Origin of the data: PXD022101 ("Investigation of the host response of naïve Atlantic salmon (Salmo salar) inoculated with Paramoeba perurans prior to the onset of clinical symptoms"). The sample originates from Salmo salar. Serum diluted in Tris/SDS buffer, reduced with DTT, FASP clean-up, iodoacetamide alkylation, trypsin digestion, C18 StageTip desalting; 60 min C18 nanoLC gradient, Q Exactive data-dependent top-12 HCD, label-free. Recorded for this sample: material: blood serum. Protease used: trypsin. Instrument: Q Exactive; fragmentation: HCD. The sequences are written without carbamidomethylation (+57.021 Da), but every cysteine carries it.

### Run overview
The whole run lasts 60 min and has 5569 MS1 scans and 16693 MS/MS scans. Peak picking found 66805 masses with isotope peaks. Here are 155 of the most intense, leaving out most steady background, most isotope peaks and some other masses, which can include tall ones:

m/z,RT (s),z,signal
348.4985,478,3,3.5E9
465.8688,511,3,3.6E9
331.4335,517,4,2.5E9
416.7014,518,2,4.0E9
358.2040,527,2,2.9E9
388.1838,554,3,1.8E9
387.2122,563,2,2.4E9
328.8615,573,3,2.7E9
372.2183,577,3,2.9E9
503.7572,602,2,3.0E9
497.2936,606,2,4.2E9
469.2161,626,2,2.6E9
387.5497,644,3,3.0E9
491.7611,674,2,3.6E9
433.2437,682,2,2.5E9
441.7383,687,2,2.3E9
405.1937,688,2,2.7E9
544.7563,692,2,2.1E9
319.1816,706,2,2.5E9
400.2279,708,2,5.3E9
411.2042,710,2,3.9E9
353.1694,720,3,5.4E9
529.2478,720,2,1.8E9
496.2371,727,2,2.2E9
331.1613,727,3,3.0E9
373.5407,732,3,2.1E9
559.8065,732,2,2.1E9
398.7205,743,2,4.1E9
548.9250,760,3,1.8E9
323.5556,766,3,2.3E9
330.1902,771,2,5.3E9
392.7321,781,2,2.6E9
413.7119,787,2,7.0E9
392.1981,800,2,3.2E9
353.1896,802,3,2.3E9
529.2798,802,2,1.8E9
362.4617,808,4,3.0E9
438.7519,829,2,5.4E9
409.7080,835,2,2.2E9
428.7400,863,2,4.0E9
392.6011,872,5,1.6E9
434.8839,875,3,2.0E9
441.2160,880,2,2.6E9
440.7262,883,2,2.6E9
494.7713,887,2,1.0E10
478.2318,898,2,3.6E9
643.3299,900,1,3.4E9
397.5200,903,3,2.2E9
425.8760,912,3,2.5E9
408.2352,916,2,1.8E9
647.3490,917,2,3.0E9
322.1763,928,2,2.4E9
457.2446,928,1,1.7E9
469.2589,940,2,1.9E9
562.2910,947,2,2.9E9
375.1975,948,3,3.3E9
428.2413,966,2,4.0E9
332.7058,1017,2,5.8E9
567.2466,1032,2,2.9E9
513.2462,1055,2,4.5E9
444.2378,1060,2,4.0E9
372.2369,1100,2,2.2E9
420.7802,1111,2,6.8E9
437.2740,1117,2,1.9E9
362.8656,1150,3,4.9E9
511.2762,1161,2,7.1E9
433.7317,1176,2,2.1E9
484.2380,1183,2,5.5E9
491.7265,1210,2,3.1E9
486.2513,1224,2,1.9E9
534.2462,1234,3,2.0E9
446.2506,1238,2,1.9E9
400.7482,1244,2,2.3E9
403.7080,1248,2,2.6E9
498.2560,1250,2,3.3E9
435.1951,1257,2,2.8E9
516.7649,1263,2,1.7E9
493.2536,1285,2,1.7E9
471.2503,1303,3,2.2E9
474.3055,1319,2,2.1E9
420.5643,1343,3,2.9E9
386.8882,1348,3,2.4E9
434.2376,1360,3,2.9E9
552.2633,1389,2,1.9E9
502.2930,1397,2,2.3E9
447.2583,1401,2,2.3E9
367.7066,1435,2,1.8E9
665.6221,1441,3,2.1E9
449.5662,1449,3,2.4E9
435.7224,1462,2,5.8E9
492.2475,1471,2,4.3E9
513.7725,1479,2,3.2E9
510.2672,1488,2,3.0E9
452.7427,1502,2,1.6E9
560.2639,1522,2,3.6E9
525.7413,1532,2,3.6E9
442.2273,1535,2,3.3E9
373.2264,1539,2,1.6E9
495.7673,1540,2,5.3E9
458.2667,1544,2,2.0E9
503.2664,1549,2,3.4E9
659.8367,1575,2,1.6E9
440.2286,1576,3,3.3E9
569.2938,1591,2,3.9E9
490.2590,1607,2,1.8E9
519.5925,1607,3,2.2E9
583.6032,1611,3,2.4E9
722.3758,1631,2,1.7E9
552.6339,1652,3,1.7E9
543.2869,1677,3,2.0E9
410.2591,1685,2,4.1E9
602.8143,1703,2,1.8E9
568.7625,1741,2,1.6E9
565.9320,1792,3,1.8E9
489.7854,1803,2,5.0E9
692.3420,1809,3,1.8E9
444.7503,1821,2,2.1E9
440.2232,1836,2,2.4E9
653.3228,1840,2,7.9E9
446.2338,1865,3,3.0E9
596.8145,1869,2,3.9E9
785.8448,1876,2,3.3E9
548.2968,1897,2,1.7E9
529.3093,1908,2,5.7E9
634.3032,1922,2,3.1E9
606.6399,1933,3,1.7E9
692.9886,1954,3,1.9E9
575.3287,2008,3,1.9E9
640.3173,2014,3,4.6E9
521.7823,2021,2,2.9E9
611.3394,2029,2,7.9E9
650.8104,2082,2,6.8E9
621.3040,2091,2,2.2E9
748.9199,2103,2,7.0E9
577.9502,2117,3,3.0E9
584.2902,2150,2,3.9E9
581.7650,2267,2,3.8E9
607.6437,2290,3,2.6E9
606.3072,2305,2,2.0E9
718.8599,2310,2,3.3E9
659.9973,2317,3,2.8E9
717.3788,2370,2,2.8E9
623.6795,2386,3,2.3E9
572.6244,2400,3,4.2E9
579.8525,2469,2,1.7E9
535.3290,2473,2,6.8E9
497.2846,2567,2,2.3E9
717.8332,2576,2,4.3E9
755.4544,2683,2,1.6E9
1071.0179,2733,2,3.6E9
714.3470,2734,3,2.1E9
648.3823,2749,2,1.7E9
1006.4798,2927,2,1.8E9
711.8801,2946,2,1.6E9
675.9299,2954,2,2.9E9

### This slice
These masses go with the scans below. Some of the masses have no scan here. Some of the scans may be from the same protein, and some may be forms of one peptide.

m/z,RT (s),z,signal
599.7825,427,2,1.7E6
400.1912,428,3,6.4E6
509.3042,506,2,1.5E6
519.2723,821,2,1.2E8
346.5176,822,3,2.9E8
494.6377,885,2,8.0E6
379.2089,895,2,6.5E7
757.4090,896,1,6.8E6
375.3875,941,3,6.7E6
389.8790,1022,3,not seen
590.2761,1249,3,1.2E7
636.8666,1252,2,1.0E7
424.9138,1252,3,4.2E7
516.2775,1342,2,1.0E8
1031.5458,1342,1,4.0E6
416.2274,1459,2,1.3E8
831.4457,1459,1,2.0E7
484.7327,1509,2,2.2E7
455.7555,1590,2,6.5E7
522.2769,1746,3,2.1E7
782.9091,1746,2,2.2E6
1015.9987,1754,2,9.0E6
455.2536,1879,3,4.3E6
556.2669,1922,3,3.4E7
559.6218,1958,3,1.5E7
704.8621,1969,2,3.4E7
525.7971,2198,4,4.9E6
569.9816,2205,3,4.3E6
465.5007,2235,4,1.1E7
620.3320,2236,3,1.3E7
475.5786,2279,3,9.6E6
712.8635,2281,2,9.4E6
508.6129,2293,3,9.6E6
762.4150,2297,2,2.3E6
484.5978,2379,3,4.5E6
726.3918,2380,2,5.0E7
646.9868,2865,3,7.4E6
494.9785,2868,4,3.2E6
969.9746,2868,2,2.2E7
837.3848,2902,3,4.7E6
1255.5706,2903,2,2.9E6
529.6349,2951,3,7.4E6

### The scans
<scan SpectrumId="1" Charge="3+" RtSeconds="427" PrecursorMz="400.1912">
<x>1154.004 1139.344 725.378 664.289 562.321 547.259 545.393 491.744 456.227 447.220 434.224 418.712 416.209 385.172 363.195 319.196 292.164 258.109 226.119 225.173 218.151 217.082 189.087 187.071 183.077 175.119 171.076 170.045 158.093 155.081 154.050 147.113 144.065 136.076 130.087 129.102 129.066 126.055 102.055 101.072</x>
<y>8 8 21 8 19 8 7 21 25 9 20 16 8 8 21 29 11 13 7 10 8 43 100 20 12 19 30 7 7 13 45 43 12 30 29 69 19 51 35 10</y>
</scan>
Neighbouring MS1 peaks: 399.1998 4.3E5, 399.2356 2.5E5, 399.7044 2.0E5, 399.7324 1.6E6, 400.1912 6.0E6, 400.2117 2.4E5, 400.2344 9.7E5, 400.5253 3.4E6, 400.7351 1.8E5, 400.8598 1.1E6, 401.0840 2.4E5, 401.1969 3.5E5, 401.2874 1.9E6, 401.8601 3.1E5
Proposed sequence: SEAGEYKDTAK [confident, 99%]
Interpreted peaks:
101.072	int. AG-CO
102.055	Imm-E
129.066	int. AG
129.102	y1-H2O
130.087	y1-NH3
136.076	Imm-Y
147.113	y1
187.071	int. GE
189.087	a2
217.082	b2
218.151	y2
258.109	int. EAG
292.164	int. YK
319.196	y3
363.195	y6++
416.209	y4-H2O
418.712	y7-H2O++
434.224	y4
447.220	y8-H2O++
456.227	y8++
491.744	y9++
547.259	y10-H2O++
562.321	y5
725.378	y6

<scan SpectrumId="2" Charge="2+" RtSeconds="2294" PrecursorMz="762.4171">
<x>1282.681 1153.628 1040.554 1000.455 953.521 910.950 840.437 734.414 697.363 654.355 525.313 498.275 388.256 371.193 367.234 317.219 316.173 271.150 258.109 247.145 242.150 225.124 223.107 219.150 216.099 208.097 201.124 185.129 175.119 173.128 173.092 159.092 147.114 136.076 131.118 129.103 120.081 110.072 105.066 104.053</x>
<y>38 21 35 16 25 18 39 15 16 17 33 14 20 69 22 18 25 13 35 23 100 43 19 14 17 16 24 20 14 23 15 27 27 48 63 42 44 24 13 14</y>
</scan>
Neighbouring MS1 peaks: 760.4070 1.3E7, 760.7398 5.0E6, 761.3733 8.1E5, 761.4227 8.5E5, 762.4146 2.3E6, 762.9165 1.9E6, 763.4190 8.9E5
Proposed sequence: IQELSLWEHAGLK [confident, 99%]
Interpreted peaks:
110.072	Imm-H
129.103	y1-H2O
147.114	y1
159.092	Imm-W
173.128	int. LS-CO
201.124	int. LS
225.124	b2-NH3
242.150	b2
258.109	int. QE
317.219	y3
371.193	b3
388.256	y4
525.313	y5
654.355	y6
697.363	y12-NH3++
840.437	y7
953.521	y8
1040.554	y9
1153.628	y10
1282.681	y11

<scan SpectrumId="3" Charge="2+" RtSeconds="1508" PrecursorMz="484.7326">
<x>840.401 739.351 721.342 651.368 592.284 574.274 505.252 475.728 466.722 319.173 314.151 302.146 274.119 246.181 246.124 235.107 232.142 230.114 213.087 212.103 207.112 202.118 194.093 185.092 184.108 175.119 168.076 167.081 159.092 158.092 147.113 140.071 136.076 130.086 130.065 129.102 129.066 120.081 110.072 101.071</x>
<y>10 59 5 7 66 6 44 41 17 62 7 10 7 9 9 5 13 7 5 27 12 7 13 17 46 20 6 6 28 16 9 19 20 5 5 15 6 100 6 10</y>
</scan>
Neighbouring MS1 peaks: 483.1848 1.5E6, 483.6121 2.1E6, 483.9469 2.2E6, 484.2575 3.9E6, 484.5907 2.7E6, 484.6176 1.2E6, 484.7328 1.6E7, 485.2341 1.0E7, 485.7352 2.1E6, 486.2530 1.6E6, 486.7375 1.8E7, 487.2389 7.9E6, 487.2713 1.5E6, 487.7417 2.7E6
Proposed sequence: QTFSWSGR [confident, 99%]
Interpreted peaks:
101.071	a1
120.081	Imm-F
158.092	y1-NH3
159.092	Imm-W
175.119	y1
202.118	a2
207.112	int. FS-CO
212.103	b2-H2O
213.087	b2-NH3
230.114	b2
232.142	y2
235.107	int. FS
246.124	int. SW-CO
274.119	int. SW
302.146	y3-NH3
319.173	y3
475.728	precursor-H2O++
505.252	y4
574.274	y5-H2O
592.284	y5
721.342	y6-H2O
739.351	y6
840.401	y7

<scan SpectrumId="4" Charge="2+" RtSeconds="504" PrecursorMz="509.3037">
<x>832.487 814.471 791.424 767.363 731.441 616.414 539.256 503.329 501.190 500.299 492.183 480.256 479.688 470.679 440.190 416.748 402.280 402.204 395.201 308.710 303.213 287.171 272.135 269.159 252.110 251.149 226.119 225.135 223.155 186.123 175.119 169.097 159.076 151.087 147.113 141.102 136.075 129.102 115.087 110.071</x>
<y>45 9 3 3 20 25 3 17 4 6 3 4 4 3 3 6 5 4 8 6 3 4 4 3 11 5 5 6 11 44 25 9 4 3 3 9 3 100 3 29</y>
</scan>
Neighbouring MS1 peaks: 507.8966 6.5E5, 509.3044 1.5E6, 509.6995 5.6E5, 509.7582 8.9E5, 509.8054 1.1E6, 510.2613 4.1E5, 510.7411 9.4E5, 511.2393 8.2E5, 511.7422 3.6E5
Proposed sequence: GKTDITVKR [confident, 99%]
Interpreted peaks:
169.097	b2-NH3
175.119	y1
186.123	b2
269.159	b3-H2O
287.171	b3
303.213	y2
308.710	y5++
402.280	y3
416.748	y7++
500.299	precursor-H2O++
503.329	y4
616.414	y5
731.441	y6
814.471	y7-H2O
832.487	y7

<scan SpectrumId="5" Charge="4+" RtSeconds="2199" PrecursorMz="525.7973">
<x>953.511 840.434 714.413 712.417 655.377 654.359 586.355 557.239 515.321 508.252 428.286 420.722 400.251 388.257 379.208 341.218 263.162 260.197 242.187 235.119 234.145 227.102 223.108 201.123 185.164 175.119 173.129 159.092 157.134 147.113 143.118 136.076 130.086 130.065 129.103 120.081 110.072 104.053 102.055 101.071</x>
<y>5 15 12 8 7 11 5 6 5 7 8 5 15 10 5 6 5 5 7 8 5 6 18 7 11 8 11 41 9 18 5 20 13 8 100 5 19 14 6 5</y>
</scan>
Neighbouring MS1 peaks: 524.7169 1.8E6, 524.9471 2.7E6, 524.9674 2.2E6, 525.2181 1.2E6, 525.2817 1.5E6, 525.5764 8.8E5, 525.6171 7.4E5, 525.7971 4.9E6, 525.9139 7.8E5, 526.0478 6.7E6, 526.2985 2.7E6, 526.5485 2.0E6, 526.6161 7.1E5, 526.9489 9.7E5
Compared with scan 2, this peptide measures about 576.34 Da heavier. Recurring here: that scan's y1, y4, y6 and y7.
Proposed sequence: LKTPHIQELSLWEHAGLK [fairly confident, 90%]
Interpreted peaks:
101.071	Imm-Q
102.055	Imm-E
110.072	Imm-H
129.103	y1-H2O
130.086	y1-NH3
147.113	y1
159.092	Imm-W
242.187	b2
260.197	y2
263.162	y5++
379.208	int. HIQ
388.257	y4
420.722	y7++
508.252	int. HIQE
654.359	y6
840.434	y7
Apparently also in the isolation window: VIGNMAAAMGAASPALK [z=3] - y4 428.286, y5 515.321, y6 586.355, y8 714.413

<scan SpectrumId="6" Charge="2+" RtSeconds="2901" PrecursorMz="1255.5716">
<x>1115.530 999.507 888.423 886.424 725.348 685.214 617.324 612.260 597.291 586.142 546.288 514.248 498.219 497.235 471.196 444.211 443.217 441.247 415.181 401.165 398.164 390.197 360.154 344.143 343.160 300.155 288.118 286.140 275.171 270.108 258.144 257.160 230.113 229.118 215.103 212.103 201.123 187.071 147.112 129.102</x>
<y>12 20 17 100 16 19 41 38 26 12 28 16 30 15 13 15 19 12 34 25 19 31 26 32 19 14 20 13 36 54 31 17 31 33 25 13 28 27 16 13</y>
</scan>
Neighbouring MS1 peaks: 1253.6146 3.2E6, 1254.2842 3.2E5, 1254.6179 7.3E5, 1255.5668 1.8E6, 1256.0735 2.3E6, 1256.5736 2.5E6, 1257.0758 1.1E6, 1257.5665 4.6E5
Proposed sequence: VDIDATQPFDYMDLPGDAGVDQK [fairly confident, 90%]
Interpreted peaks:
129.102	y1-H2O
147.112	y1
187.071	int. DA
201.123	int. DI-CO
212.103	int. TQ-H2O
215.103	b2
229.118	int. DI
230.113	int. TQ
257.160	y2-H2O
258.144	y2-NH3
270.108	int. PGD
275.171	y2
288.118	int. DAT
300.155	int. IDA
343.160	int. VDQ
344.143	int. DID
360.154	int. PFD
390.197	y3
398.164	int. PGDAG
415.181	int. DIDA
443.217	b4
497.235	int. PGDAGV
514.248	b5
546.288	y5
597.291	b6-H2O
617.324	y6
725.348	b7-H2O
886.424	y9
999.507	y10

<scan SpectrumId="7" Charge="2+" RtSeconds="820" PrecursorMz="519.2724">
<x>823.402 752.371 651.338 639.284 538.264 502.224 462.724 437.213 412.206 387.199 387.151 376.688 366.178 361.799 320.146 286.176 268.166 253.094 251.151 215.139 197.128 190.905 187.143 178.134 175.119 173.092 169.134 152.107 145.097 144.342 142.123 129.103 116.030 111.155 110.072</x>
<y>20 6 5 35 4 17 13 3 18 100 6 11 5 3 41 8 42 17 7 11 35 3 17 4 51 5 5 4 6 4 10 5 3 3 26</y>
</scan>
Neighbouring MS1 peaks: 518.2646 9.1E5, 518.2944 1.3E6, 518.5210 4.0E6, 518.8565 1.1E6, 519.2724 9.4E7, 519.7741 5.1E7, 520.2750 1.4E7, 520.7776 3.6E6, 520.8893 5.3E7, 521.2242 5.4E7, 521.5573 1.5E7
Proposed sequence: LTALHDPDR [leaning, 75%]; alternatively something else [doubtful, 25%]
Interpreted peaks:
110.072	Imm-H
145.097	int. TA-CO
173.092	int. TA
175.119	y1
187.143	a2
197.128	b2-H2O
215.139	b2
251.151	int. LH
253.094	int. HD
268.166	b3-H2O
286.176	b3
320.146	y5++
366.178	int. LHD
376.688	y6++
387.199	y3
412.206	y7++
437.213	int. ALHD
502.224	y4
639.284	y5
752.371	y6
823.402	y7

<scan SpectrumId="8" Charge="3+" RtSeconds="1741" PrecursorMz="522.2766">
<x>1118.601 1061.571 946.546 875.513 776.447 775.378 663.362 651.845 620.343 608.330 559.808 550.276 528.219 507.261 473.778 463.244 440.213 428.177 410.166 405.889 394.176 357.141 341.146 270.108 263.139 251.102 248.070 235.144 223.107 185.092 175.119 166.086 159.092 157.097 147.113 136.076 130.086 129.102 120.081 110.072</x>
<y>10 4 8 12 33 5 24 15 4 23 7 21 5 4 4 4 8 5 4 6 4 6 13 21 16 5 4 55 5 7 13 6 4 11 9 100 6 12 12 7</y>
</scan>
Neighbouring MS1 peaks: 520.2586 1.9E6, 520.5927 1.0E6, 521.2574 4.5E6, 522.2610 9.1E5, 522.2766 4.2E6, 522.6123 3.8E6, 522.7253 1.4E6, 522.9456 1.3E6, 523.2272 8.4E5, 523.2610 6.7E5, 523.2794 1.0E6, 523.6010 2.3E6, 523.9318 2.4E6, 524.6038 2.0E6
Proposed sequence: VYSPGDAVLLSCKR [confident, 99%]
Interpreted peaks:
136.076	Imm-Y
157.097	int. SP-CO
175.119	y1
185.092	int. SP
223.107	int. YS-CO
235.144	a2
248.070	int. SC
251.102	int. YS
263.139	b2
270.108	int. PGD
341.146	int. PGDA
357.141	int. SPGD
405.889	y11+++
440.213	int. PGDAV
463.244	y3
473.778	y8++
550.276	y4
559.808	y10++
608.330	y11++
651.845	y12++
663.362	y5
776.447	y6
875.513	y7
946.546	y8
1061.571	y9
1118.601	y10

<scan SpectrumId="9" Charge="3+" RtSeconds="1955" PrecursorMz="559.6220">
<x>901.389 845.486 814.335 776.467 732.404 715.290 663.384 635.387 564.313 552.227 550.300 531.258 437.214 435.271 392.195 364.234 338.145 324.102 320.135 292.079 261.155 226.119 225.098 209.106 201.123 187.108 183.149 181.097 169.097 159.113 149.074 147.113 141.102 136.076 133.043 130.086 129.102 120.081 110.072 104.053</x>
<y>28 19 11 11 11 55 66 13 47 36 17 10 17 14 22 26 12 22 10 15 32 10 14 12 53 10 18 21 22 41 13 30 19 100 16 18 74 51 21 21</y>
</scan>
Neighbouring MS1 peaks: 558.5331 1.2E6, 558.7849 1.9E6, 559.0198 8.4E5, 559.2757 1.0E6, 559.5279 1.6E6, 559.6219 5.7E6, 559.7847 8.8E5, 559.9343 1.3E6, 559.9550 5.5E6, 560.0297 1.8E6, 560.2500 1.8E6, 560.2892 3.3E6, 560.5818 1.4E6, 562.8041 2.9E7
Proposed sequence: ILHAEVISVYCMNK [confident, 99%]
Interpreted peaks:
104.053	Imm-M
110.072	Imm-H
129.102	y1-H2O
130.086	y1-NH3
133.043	Imm-C(cam)
136.076	Imm-Y
147.113	y1
159.113	int. SV-CO
169.097	int. SV-H2O
187.108	int. SV
201.123	int. IS
261.155	y2
292.079	int. CM
320.135	int. HAE-H2O
324.102	int. YC
338.145	int. HAE
364.234	b3
392.195	y3
435.271	b4
437.214	int. HAEV
552.227	y4
564.313	b5
635.387	a6
663.384	b6
715.290	y5
776.467	b7
845.486	b8-H2O
901.389	y7

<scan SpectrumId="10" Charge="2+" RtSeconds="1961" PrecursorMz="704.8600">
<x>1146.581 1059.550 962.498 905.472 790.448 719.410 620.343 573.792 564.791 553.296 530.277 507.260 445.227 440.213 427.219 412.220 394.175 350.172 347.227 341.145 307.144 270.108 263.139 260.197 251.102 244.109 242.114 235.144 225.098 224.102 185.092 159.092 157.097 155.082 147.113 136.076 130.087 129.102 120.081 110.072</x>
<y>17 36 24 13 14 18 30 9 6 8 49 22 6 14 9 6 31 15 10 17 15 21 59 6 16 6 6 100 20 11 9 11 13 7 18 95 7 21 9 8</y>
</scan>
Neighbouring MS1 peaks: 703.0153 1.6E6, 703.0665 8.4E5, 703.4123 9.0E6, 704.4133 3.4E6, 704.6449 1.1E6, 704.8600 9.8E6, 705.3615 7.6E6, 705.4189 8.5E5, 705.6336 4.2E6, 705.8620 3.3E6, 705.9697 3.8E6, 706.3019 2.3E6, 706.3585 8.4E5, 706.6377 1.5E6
Against scan 8, the neutral mass is about 156.10 Da lighter. The peaks in common include scan 8's b2. Moved by the same mass: that scan's y3 to 307.144 (y2 here), y4 to 394.175 (y3 here), y5 to 507.260 (y4 here), y6 to 620.343 (y5 here), y7 to 719.410 (y6 here).
Proposed sequence: VYSPGDAVLLSCK [confident, 99%]
Interpreted peaks:
129.102	y1-H2O
130.087	y1-NH3
136.076	Imm-Y
147.113	y1
155.082	int. PG
157.097	int. SP-CO
185.092	int. SP
224.102	int. SPG-H2O
235.144	a2
242.114	int. SPG
251.102	int. YS
263.139	b2
270.108	int. PGD
307.144	y2
341.145	int. PGDA
350.172	b3
394.175	y3
440.213	int. PGDAV
507.260	y4
530.277	y10++
553.296	int. PGDAVL
564.791	y11-H2O++
573.792	y11++
620.343	y5
719.410	y6
790.448	y7
905.472	y8
962.498	y9
1059.550	y10
1146.581	y11

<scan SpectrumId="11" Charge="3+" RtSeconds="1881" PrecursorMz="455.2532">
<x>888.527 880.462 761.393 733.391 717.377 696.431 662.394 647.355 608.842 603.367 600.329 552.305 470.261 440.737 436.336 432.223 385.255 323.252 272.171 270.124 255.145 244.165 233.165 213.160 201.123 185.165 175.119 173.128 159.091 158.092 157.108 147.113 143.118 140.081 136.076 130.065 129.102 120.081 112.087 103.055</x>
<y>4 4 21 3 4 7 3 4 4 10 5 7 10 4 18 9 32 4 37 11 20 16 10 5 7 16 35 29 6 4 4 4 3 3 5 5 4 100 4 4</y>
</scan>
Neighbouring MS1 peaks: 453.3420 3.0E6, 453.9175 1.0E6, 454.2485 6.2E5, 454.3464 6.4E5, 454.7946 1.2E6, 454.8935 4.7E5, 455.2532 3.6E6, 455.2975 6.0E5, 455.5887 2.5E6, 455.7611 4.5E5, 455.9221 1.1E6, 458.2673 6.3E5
Proposed sequence: FLRETNFALPR [confident, 99%]
Interpreted peaks:
112.087	Imm-R-NH3
120.081	Imm-F
157.108	y1-H2O
158.092	y1-NH3
175.119	y1
233.165	a2
255.145	y2-NH3
272.171	y2
385.255	y3
552.305	y9++
600.329	y10-NH3++
603.367	y5
608.842	y10++
647.355	b5
761.393	b6

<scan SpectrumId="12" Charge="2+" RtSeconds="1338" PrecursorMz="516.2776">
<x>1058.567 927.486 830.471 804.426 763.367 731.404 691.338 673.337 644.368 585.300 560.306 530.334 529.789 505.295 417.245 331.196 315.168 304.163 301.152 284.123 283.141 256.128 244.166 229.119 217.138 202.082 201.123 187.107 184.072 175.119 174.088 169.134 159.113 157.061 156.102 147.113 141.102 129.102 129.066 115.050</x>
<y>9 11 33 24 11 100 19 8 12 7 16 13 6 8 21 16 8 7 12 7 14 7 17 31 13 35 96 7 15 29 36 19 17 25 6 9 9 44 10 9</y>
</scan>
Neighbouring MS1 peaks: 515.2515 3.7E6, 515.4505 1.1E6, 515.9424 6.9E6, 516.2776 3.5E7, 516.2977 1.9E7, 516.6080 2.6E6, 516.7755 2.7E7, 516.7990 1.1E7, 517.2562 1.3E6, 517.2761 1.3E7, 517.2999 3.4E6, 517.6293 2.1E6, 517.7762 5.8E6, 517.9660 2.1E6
Proposed sequence: NSVSNIIER [confident, 99%]
Interpreted peaks:
159.113	int. SV-CO
174.088	a2
175.119	y1
184.072	b2-H2O
187.107	int. SV
202.082	b2
283.141	b3-H2O
284.123	b3-NH3
301.152	b3
304.163	y2
315.168	int. SNI
417.245	y3
530.334	y4
644.368	y5
731.404	y6
830.471	y7

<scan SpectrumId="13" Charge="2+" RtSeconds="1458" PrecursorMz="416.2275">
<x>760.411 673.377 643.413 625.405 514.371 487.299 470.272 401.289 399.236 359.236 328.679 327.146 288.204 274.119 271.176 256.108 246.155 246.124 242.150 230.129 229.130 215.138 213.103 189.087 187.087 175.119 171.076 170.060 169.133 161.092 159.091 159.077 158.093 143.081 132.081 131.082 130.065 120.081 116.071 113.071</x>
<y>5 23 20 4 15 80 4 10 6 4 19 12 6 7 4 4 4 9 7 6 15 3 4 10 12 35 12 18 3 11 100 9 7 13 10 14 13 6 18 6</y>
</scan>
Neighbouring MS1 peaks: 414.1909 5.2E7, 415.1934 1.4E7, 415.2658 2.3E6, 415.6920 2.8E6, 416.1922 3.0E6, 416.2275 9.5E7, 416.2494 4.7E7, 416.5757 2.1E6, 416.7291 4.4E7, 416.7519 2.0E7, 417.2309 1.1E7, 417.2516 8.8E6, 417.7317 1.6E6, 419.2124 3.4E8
Proposed sequence: ASWAGLAR [confident, 99%]
Interpreted peaks:
131.082	a2
158.093	y1-NH3
159.077	b2
159.091	Imm-W
175.119	y1
229.130	y2-NH3
242.150	int. AGL
246.124	int. SW-CO
246.155	y2
256.108	int. SW-H2O
274.119	int. SW
327.146	b3-H2O
328.679	y6-NH3++
359.236	y3
399.236	y4-NH3
470.272	y5-NH3
487.299	y5
673.377	y6
760.411	y7

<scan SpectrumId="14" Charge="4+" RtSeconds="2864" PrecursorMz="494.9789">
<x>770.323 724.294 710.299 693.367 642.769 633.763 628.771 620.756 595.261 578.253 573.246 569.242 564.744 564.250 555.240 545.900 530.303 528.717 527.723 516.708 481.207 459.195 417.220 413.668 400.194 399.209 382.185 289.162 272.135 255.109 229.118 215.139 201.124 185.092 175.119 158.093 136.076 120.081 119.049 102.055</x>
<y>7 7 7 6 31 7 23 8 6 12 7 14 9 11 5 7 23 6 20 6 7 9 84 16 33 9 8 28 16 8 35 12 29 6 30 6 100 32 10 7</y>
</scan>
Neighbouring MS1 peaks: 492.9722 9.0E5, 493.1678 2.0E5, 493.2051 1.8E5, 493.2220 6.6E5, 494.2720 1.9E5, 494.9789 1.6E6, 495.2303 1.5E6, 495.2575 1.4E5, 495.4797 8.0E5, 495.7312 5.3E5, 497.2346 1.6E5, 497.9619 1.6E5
Proposed sequence: VEIPSFDIDTEYLQNR and a calcium ion in place of two protons (+37.947 Da), position not fixed by the fragments [tentative, 40%]; alternatively something else [tentative, 60%]
Interpreted peaks:
102.055	Imm-E
120.081	Imm-F
136.076	Imm-Y
158.093	y1-NH3
175.119	y1
185.092	int. PS
201.124	a2
229.118	b2
272.135	y2-NH3
289.162	y2
399.209	y3-H2O
400.194	y3-NH3
417.220	y3
530.303	y4
595.261	y9++
693.367	y5

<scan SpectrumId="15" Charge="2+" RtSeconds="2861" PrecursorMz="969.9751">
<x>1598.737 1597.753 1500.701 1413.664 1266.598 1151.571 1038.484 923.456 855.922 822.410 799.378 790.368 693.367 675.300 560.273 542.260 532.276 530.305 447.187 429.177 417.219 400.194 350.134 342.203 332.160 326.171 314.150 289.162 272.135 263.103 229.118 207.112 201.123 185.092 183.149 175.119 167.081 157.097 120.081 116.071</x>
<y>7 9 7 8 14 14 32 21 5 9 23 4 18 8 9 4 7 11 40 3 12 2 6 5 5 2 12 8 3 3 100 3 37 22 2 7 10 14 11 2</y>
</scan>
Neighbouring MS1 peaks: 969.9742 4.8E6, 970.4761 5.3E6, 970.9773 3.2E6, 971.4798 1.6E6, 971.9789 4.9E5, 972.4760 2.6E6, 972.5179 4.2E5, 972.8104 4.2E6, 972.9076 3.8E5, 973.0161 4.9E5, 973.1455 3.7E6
Proposed sequence: VEIPSFDIDTEYLQNR [confident, 99%]
Interpreted peaks:
120.081	Imm-F
157.097	int. PS-CO
167.081	int. PS-H2O
175.119	y1
185.092	int. PS
201.123	a2
229.118	b2
263.103	int. FD
272.135	y2-NH3
289.162	y2
314.150	int. PSF-H2O
332.160	int. PSF
342.203	b3
350.134	int. SFD
400.194	y3-NH3
417.219	y3
447.187	int. PSFD
530.305	y4
560.273	int. PSFDI
675.300	int. PSFDID
693.367	y5
790.368	y13-H2O++
799.378	y13++
822.410	y6
855.922	y14++
923.456	y7
1038.484	y8
1151.571	y9
1266.598	y10
1413.664	y11
1500.701	y12
1597.753	y13

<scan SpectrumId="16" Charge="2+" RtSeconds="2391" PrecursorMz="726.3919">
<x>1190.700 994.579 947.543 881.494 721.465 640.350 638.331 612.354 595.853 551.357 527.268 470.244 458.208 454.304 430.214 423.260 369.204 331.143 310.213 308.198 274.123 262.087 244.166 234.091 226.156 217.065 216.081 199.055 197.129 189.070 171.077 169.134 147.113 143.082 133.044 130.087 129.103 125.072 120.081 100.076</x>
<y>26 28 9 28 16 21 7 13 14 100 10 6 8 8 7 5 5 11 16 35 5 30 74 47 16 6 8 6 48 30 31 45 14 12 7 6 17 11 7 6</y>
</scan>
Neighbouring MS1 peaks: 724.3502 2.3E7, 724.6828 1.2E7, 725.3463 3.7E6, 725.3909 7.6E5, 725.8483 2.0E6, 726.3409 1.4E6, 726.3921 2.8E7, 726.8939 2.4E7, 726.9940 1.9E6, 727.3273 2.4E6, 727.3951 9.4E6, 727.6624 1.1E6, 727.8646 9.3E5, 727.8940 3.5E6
Proposed sequence: CTPVICGLPPIPK [confident, 99%]
Interpreted peaks:
129.103	y1-H2O
130.087	y1-NH3
133.044	a1
147.113	y1
169.134	int. PV-CO
197.129	int. PV
226.156	y2-H2O
234.091	a2
244.166	y2
262.087	b2
274.123	int. IC
308.198	int. LPP
310.213	int. PVI
331.143	a3
430.214	a4
454.304	y4
458.208	b4
470.244	int. PVIC
527.268	int. PVICG
551.357	y5
595.853	y11++
640.350	int. PVICGL
721.465	y7
881.494	y8
994.579	y9
1190.700	y11

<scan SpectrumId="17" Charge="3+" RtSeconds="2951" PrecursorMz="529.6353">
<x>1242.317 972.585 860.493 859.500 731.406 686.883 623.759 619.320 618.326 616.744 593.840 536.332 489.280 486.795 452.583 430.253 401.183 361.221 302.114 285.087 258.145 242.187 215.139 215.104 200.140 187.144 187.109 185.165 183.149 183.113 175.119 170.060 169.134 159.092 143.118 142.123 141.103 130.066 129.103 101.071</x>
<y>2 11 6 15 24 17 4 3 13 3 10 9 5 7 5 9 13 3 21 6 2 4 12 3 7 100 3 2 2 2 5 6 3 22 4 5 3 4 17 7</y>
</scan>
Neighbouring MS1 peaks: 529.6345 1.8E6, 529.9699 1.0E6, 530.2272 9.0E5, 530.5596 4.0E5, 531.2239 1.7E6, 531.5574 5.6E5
Proposed sequence: TIWDVLKLEQVSR [confident, 99%]
Interpreted peaks:
101.071	Imm-Q
159.092	Imm-W
175.119	y1
187.109	int. VS
187.144	a2
215.104	int. DV
215.139	b2
242.187	int. LK
302.114	int. WD
361.221	y3
401.183	int. WDV
430.253	y7++
486.795	y8++
489.280	y4
536.332	y9++
593.840	y10++
618.326	y5
686.883	y11++
731.406	y6
859.500	y7
972.585	y8

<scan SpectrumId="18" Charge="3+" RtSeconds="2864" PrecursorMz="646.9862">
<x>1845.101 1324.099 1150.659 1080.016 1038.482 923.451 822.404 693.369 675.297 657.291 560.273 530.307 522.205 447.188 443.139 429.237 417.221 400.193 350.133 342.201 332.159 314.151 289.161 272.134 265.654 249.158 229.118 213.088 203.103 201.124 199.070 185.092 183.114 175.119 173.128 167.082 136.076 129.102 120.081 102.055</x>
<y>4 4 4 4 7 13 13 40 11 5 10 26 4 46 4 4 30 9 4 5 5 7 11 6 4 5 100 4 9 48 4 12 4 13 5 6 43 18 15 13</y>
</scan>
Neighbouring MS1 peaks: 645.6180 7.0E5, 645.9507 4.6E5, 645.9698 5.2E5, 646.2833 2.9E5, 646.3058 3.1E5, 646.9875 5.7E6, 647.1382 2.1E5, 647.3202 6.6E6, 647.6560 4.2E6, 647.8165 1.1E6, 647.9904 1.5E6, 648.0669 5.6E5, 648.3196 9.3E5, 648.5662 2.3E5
The same neutral mass as scan 15, in a different charge state and at about the same time. Shared peaks include that scan's y1, y2, y3, y4, y5, y6, y7 and y8.
Proposed sequence: VEIPSFDIDTEYLQNR [confident, 99%]
Interpreted peaks:
102.055	Imm-E
120.081	Imm-F
136.076	Imm-Y
167.082	int. PS-H2O
175.119	y1
185.092	int. PS
201.124	a2
229.118	b2
265.654	y4++
272.134	y2-NH3
289.161	y2
314.151	int. PSF-H2O
332.159	int. PSF
342.201	b3
350.133	int. SFD
400.193	y3-NH3
417.221	y3
447.188	int. PSFD
530.307	y4
560.273	int. PSFDI
675.297	int. PSFDID
693.369	y5
822.404	y6
923.451	y7
1038.482	y8

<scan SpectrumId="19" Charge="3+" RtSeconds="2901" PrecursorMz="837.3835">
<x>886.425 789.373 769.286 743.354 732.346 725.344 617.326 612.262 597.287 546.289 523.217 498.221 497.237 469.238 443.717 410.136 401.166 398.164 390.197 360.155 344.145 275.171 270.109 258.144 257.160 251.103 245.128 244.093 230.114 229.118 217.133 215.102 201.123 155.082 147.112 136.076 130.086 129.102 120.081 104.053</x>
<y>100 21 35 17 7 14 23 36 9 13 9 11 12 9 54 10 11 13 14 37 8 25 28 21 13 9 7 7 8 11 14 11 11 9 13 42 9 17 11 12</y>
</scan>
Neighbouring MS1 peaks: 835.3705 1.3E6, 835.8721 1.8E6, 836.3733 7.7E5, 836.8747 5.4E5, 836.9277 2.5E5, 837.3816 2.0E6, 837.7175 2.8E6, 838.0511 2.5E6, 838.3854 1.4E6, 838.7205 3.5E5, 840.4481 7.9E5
The same neutral mass as scan 6, in a different charge state and at about the same time. Recurring here: scan 6's b2, y1, y2, y3, y5, y6 and y9.
Proposed sequence: VDIDATQPFDYMDLPGDAGVDQK [fairly confident, 90%]
Interpreted peaks:
104.053	Imm-M
120.081	Imm-F
129.102	y1-H2O
130.086	y1-NH3
136.076	Imm-Y
147.112	y1
155.082	int. PG
201.123	int. DI-CO
215.102	b2
217.133	int. PF-CO
229.118	int. DI
230.114	int. TQ
244.093	int. DQ
245.128	int. PF
257.160	y2-H2O
258.144	y2-NH3
270.109	int. PGD
275.171	y2
344.145	int. DID
360.155	int. PFD
390.197	y3
398.164	int. PGDAG
410.136	int. DYM
443.717	y9++
497.237	int. PGDAGV
523.217	int. PFDY
546.289	y5
597.287	b6-H2O
617.326	y6
725.344	b7-H2O
732.346	y7
743.354	b7
769.286	int. PFDYMD
789.373	y8
886.425	y9

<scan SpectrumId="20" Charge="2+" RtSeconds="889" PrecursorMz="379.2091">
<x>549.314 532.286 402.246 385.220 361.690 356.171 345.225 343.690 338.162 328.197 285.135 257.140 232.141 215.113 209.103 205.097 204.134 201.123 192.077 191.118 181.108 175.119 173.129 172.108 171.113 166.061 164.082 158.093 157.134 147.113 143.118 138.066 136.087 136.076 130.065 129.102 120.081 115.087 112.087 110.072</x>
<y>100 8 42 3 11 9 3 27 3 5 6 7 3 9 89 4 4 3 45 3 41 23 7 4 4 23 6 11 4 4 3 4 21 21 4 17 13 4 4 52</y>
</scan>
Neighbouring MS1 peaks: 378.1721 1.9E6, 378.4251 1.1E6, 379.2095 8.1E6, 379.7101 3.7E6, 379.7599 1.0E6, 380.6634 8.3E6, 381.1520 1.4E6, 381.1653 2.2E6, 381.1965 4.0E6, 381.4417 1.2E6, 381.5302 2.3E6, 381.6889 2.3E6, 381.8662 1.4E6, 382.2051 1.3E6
Proposed sequence: AHFGLGR [confident, 99%]
Interpreted peaks:
110.072	Imm-H
112.087	Imm-R-NH3
120.081	Imm-F
143.118	int. GL-CO
158.093	y1-NH3
171.113	int. GL
175.119	y1
181.108	a2
205.097	int. FG
209.103	b2
215.113	y2-NH3
232.141	y2
257.140	int. HF-CO
285.135	int. HF
328.197	y3-NH3
338.162	b3-H2O
343.690	y6++
345.225	y3
356.171	b3
385.220	y4-NH3
402.246	y4
532.286	y5-NH3
549.314	y5

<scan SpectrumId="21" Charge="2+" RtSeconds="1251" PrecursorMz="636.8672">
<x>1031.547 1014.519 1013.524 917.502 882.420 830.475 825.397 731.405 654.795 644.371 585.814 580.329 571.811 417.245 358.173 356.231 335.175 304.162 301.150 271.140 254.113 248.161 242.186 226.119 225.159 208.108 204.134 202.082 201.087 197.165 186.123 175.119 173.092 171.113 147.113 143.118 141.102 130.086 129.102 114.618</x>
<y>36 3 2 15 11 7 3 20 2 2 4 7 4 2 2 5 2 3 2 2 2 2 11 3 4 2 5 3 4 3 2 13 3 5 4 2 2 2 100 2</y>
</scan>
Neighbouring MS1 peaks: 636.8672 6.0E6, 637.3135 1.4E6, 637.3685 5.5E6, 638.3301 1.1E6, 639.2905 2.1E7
Relative to scan 12, the neutral mass is about 241.18 Da heavier. Recurring here: scan 12's y1, y2, y3, y5, y6 and y7.
Proposed sequence: LKNSVSNIIER [confident, 99%]
Interpreted peaks:
175.119	y1
202.082	int. NS
225.159	b2-NH3
242.186	b2
301.150	int. NSV
304.162	y2
356.231	b3
417.245	y3
571.811	y10-NH3++
580.329	y10++
644.371	y5
731.405	y6
830.475	y7
917.502	y8
1014.519	y9-NH3
1031.547	y9

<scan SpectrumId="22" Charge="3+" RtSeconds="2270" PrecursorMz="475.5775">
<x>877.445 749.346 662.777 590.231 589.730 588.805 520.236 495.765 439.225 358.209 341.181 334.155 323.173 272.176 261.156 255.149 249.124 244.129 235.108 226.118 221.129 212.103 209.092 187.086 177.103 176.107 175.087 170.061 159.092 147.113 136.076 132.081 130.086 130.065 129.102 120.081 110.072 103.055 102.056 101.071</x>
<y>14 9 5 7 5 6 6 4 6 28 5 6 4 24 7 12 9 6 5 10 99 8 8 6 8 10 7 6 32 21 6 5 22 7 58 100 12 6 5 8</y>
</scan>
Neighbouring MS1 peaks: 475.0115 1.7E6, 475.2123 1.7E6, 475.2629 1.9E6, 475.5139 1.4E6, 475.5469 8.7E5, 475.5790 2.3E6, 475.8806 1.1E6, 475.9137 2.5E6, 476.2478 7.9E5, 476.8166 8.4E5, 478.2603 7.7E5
Proposed sequence: TFWIKDFEPNK [confident, 99%]
Interpreted peaks:
102.056	Imm-E
120.081	Imm-F
129.102	y1-H2O
130.086	y1-NH3
147.113	y1
159.092	Imm-W
212.103	int. PN
221.129	a2
244.129	y4++
249.124	b2
261.156	y2
334.155	int. FW
341.181	y3-NH3
358.209	y3
439.225	y7++
495.765	y8++
588.805	y9++
749.346	y6
877.445	y7

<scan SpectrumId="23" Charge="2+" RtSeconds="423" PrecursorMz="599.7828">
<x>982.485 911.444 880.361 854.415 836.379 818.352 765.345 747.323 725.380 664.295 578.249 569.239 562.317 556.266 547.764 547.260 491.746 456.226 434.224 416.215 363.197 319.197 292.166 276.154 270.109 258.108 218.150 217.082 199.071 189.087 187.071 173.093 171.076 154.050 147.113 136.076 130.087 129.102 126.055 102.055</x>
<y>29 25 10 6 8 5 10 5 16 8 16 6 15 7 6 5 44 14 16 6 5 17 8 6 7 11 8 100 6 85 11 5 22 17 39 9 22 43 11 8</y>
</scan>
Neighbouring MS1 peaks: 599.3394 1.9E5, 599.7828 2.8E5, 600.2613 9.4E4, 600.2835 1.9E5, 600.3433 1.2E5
The same neutral mass as scan 1, at another charge and at about the same time. Recurring here: scan 1's y2, y3, y4, y5, y6, y6++, y8++ and y9++.
Proposed sequence: SEAGEYKDTAK [confident, 99%]
Interpreted peaks:
102.055	Imm-E
129.102	y1-H2O
130.087	y1-NH3
136.076	Imm-Y
147.113	y1
173.093	int. TA
187.071	int. GE
189.087	a2
199.071	b2-H2O
217.082	b2
218.150	y2
258.108	int. EAG
270.109	b3-H2O
292.166	int. YK
319.197	y3
363.197	y6++
416.215	y4-H2O
434.224	y4
456.226	y8++
491.746	y9++
547.260	y10-H2O++
547.764	y10-H2O++ isotope
556.266	y10++
562.317	y5
725.380	y6
747.323	b7-H2O
765.345	b7
854.415	y7
880.361	b8
911.444	y8
982.485	y9

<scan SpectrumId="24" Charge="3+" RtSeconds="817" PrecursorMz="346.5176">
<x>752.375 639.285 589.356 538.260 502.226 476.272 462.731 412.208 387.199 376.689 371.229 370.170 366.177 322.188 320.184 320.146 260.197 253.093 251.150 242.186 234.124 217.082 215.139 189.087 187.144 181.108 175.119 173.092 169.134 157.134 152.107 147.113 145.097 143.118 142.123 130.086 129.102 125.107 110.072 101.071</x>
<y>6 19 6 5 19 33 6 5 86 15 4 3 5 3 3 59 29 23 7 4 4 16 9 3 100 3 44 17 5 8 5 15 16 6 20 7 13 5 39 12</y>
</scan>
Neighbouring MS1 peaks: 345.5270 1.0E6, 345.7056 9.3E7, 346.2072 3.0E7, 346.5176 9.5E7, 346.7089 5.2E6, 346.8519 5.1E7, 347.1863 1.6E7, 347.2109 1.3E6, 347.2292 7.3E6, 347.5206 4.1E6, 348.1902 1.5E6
Proposed sequence: LTALHDPDR [leaning, 75%]; alternatively something else [doubtful, 25%]
Interpreted peaks:
110.072	Imm-H
145.097	int. TA-CO
173.092	int. TA
175.119	y1
187.144	a2
215.139	b2
251.150	int. LH
253.093	int. HD
320.146	y5++
322.188	int. ALH
366.177	int. LHD
370.170	y3-NH3
376.689	y6++
387.199	y3
412.208	y7++
462.731	y8++
502.226	y4
639.285	y5
752.375	y6

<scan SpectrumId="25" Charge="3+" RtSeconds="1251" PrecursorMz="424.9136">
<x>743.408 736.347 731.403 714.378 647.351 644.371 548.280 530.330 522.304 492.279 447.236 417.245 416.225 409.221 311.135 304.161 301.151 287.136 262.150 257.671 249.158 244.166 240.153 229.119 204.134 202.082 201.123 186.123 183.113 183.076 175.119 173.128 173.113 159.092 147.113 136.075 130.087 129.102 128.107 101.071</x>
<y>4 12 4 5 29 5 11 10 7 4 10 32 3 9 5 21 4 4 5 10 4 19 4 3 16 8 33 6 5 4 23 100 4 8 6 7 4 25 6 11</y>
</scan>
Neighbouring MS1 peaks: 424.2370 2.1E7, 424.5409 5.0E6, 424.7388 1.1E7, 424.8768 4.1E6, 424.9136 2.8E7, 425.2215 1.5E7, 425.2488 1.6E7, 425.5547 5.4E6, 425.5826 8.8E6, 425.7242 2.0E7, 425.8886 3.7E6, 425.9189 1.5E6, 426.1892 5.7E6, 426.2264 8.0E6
The same neutral mass as scan 21, in a different charge state and at about the same time. Recurring here: that scan's y1, y2, y3, y5 and y6.
Proposed sequence: LKNSVSNIIER [confident, 99%]
Interpreted peaks:
175.119	y1
287.136	y2-NH3
301.151	int. NSV
304.161	y2
417.245	y3
530.330	y4
644.371	y5
714.378	y6-NH3
731.403	y6
743.408	b7

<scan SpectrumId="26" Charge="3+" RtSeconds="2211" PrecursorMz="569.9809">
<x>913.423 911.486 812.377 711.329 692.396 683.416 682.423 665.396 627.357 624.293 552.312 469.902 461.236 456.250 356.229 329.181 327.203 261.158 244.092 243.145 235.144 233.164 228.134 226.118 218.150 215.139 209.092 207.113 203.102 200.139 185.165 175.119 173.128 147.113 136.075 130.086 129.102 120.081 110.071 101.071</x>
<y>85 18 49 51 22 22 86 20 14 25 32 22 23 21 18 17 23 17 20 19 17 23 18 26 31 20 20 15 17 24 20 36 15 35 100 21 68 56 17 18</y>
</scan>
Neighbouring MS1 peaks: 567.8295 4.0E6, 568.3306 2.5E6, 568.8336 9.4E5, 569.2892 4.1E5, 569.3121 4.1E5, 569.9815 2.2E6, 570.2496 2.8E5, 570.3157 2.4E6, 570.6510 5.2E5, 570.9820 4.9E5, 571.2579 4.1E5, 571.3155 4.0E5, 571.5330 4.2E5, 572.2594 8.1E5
Proposed sequence: NKLVNLLTTSYNEAK [confident, 99%]
Interpreted peaks:
129.102	y1-H2O
130.086	y1-NH3
136.075	Imm-Y
147.113	y1
200.139	y2-H2O
203.102	int. TT
215.139	int. LT
218.150	y2
226.118	b2-NH3
228.134	int. NL
243.145	b2
244.092	int. NE
327.203	int. LVN
329.181	y3-H2O
356.229	b3
461.236	y4
552.312	b5-NH3
624.293	y5
665.396	b6-NH3
682.423	b6
711.329	y6
812.377	y7
913.423	y8

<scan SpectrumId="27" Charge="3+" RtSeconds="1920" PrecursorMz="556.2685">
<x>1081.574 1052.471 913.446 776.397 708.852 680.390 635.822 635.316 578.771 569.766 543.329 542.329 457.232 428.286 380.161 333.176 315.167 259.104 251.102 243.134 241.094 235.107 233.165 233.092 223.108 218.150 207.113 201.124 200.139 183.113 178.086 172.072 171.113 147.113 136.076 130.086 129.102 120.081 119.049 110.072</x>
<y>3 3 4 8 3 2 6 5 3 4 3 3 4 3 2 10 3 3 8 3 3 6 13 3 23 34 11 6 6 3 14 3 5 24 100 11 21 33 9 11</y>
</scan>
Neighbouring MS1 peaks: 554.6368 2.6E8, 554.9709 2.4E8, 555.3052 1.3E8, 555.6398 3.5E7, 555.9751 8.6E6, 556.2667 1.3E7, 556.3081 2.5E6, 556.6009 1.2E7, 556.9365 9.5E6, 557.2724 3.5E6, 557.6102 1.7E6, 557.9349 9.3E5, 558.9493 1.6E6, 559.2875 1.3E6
Proposed sequence: YSFIENHGCLIDAK [confident, 99%]
Interpreted peaks:
110.072	Imm-H
120.081	Imm-F
129.102	y1-H2O
130.086	y1-NH3
136.076	Imm-Y
147.113	y1
200.139	y2-H2O
201.124	y2-NH3
207.113	int. SF-CO
218.150	y2
223.108	a2
233.092	b2-H2O
235.107	int. SF
243.134	int. IE
251.102	b2
315.167	y3-H2O
333.176	y3
380.161	b3-H2O
457.232	y8++
569.766	y10-H2O++
578.771	y10++
635.316	y11++
635.822	y11++ isotope
708.852	y12++
776.397	y7

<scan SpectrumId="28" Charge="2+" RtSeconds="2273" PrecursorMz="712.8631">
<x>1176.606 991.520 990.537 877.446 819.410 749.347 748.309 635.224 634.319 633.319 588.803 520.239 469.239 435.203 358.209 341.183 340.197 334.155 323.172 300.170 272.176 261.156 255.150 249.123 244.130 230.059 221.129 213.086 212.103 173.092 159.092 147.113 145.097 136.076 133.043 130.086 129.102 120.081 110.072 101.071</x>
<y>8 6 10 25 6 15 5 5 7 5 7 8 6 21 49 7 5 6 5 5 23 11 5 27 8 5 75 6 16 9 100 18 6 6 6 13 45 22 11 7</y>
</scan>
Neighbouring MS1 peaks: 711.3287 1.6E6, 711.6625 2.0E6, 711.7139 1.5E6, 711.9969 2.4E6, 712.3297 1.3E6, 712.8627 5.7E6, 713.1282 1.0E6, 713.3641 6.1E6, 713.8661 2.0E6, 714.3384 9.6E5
Same neutral mass as scan 22, in a different charge state and at about the same time. Recurring here: scan 22's b2, y1, y2, y3, y6, y7 and y9++.
Proposed sequence: TFWIKDFEPNK [confident, 99%]
Interpreted peaks:
120.081	Imm-F
129.102	y1-H2O
130.086	y1-NH3
147.113	y1
159.092	Imm-W
212.103	int. PN
221.129	a2
244.130	y2-NH3
249.123	b2
261.156	y2
272.176	int. WI-CO
300.170	int. WI
334.155	int. FW
340.197	y3-H2O
341.183	y3-NH3
358.209	y3
435.203	b3
469.239	y4-H2O
520.239	int. KDFE
588.803	y9++
634.319	y5
749.347	y6
877.446	y7
1176.606	y9

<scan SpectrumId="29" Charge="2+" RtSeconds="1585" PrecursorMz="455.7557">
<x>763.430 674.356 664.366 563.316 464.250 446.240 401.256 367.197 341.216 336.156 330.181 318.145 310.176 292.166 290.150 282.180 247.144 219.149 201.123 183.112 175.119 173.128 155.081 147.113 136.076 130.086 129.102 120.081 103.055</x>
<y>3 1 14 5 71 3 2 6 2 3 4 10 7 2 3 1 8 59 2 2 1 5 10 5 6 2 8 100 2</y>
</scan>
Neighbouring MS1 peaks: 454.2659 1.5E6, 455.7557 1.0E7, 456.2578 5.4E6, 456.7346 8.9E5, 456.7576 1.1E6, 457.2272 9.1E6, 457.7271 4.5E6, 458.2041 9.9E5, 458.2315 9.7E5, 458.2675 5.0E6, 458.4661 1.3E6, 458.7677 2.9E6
Proposed sequence: FVTVPGYK [confident, 99%]
Interpreted peaks:
120.081	Imm-F
129.102	y1-H2O
130.086	y1-NH3
136.076	Imm-Y
147.113	y1
155.081	int. PG
173.128	int. VT-CO
183.112	int. VT-H2O
201.123	int. VT
219.149	a2
247.144	b2
292.166	y2-H2O
310.176	y2
318.145	int. PGY
330.181	b3-H2O
367.197	y3
446.240	y4-H2O
464.250	y4
563.316	y5
664.366	y6
763.430	y7

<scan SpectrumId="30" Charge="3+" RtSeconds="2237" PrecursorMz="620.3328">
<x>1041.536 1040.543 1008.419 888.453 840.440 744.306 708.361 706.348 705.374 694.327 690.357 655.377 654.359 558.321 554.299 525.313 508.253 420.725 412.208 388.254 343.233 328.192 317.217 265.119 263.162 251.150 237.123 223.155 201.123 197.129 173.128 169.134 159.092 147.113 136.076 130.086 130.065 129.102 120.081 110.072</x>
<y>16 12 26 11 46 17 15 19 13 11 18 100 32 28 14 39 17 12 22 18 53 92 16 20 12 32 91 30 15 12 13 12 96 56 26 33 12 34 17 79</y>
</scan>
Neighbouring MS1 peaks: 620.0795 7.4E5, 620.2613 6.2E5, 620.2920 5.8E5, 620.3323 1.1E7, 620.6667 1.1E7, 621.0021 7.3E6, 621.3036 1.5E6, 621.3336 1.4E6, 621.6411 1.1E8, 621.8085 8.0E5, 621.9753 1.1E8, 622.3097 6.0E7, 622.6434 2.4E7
Relative to scan 5, the neutral mass is about 241.18 Da lighter. Shared peaks include scan 5's y1, y4, y5++, y6, y7 and y7++.
Proposed sequence: TPHIQELSLWEHAGLK [confident, 99%]
Interpreted peaks:
110.072	Imm-H
129.102	y1-H2O
130.086	y1-NH3
147.113	y1
159.092	Imm-W
173.128	int. LS-CO
201.123	int. LS
223.155	int. HI-CO
251.150	int. HI
263.162	y5++
317.217	y3
388.254	y4
412.208	y7-NH3++
420.725	y7++
508.253	int. HIQE
525.313	y5
554.299	y14+++
654.359	y6
706.348	b6
840.440	y7
888.453	b8-H2O
1040.543	y9

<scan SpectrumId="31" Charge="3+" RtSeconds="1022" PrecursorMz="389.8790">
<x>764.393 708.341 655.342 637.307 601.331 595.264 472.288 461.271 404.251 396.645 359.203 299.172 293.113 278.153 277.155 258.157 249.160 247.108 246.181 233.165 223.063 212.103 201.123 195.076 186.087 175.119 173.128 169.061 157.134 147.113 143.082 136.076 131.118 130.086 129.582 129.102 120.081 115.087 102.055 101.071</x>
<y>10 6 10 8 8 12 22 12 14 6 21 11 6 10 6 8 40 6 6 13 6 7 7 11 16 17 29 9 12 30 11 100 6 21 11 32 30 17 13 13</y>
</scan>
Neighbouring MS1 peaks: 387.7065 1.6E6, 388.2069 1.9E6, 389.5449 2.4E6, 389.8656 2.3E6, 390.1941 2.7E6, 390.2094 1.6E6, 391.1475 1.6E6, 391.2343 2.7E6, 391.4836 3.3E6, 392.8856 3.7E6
Proposed sequence: no confident match

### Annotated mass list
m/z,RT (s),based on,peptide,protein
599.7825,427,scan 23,SEAGEYKDTAK,apoba
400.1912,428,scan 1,SEAGEYKDTAK,apoba
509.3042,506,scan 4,GKTDITVKR,apoba
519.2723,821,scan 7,LTALHDPDR (uncertain),-
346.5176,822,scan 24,LTALHDPDR (uncertain),-
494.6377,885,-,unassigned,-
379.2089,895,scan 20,AHFGLGR,apoba
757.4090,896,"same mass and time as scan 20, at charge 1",AHFGLGR,apoba
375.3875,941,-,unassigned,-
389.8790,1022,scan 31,unassigned,-
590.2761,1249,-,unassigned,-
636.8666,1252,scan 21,LKNSVSNIIER,apoba
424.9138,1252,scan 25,LKNSVSNIIER,apoba
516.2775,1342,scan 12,NSVSNIIER,apoba
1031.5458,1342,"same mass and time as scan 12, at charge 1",NSVSNIIER,apoba
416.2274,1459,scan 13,ASWAGLAR,apoba
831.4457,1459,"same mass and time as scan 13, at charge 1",ASWAGLAR,apoba
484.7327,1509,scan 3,QTFSWSGR,apoba
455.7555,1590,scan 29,FVTVPGYK,apoba
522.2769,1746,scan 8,VYSPGDAVLLSCKR,Beta-2-glycoprotein 1 (A0A1S3L7B6)
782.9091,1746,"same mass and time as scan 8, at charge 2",VYSPGDAVLLSCKR,Beta-2-glycoprotein 1 (A0A1S3L7B6)
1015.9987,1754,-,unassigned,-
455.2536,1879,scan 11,FLRETNFALPR,apoba
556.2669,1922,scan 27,YSFIENHGCLIDAK,Zona pellucida sperm-binding protein 3 (A0A1S3KPB9)
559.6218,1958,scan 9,ILHAEVISVYCMNK,Beta-2-glycoprotein 1 (A0A1S3L7B6)
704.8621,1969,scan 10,VYSPGDAVLLSCK,Beta-2-glycoprotein 1 (A0A1S3L7B6)
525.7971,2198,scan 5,LKTPHIQELSLWEHAGLK,apoba
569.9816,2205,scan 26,NKLVNLLTTSYNEAK,apoba
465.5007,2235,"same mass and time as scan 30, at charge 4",TPHIQELSLWEHAGLK,apoba
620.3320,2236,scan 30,TPHIQELSLWEHAGLK,apoba
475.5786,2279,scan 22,TFWIKDFEPNK,Beta-2-glycoprotein 1 (A0A1S3L7B6)
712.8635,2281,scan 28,TFWIKDFEPNK,Beta-2-glycoprotein 1 (A0A1S3L7B6)
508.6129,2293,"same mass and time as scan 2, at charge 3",IQELSLWEHAGLK,apoba
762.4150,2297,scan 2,IQELSLWEHAGLK,apoba
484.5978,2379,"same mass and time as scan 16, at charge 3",CTPVICGLPPIPK,Beta-2-glycoprotein 1 (A0A1S3L7B6)
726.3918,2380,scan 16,CTPVICGLPPIPK,Beta-2-glycoprotein 1 (A0A1S3L7B6)
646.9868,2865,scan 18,VEIPSFDIDTEYLQNR,apoba
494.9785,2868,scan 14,VEIPSFDIDTEYLQNR + a calcium ion in place of two protons (+37.947 Da) (site open) (only a guess),"apoba, if the peptide is right"
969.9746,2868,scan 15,VEIPSFDIDTEYLQNR,apoba
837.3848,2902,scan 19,VDIDATQPFDYMDLPGDAGVDQK,apoba
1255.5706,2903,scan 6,VDIDATQPFDYMDLPGDAGVDQK,apoba
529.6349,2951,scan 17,TIWDVLKLEQVSR,apoba

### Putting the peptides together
- Scans 1, 2, 3, 4, 5, 6, 11, 12, 13, 15, 17, 18, 19, 20, 21, 23, 25, 26, 29 and 30: 16 peptides of Apolipoprotein B-100 (apoba, A0A1S3SQ44). These scans cover residues 3017-3024, 3074-3091, 3137-3158, 3175-3182, 3429-3437, 3537-3559, 3569-3576, 3623-3635, 3759-3774, 4080-4090, 4132-4142 and 4278-4288 of its 4369 residues. Scan 14 may belong here too.
- Scans 8, 9, 10, 16, 22 and 28: 5 peptides of Beta-2-glycoprotein 1 (LOC106564885, A0A1S3L7B6). These scans cover residues 42-55, 139-151 and 281-305 of its 351 residues.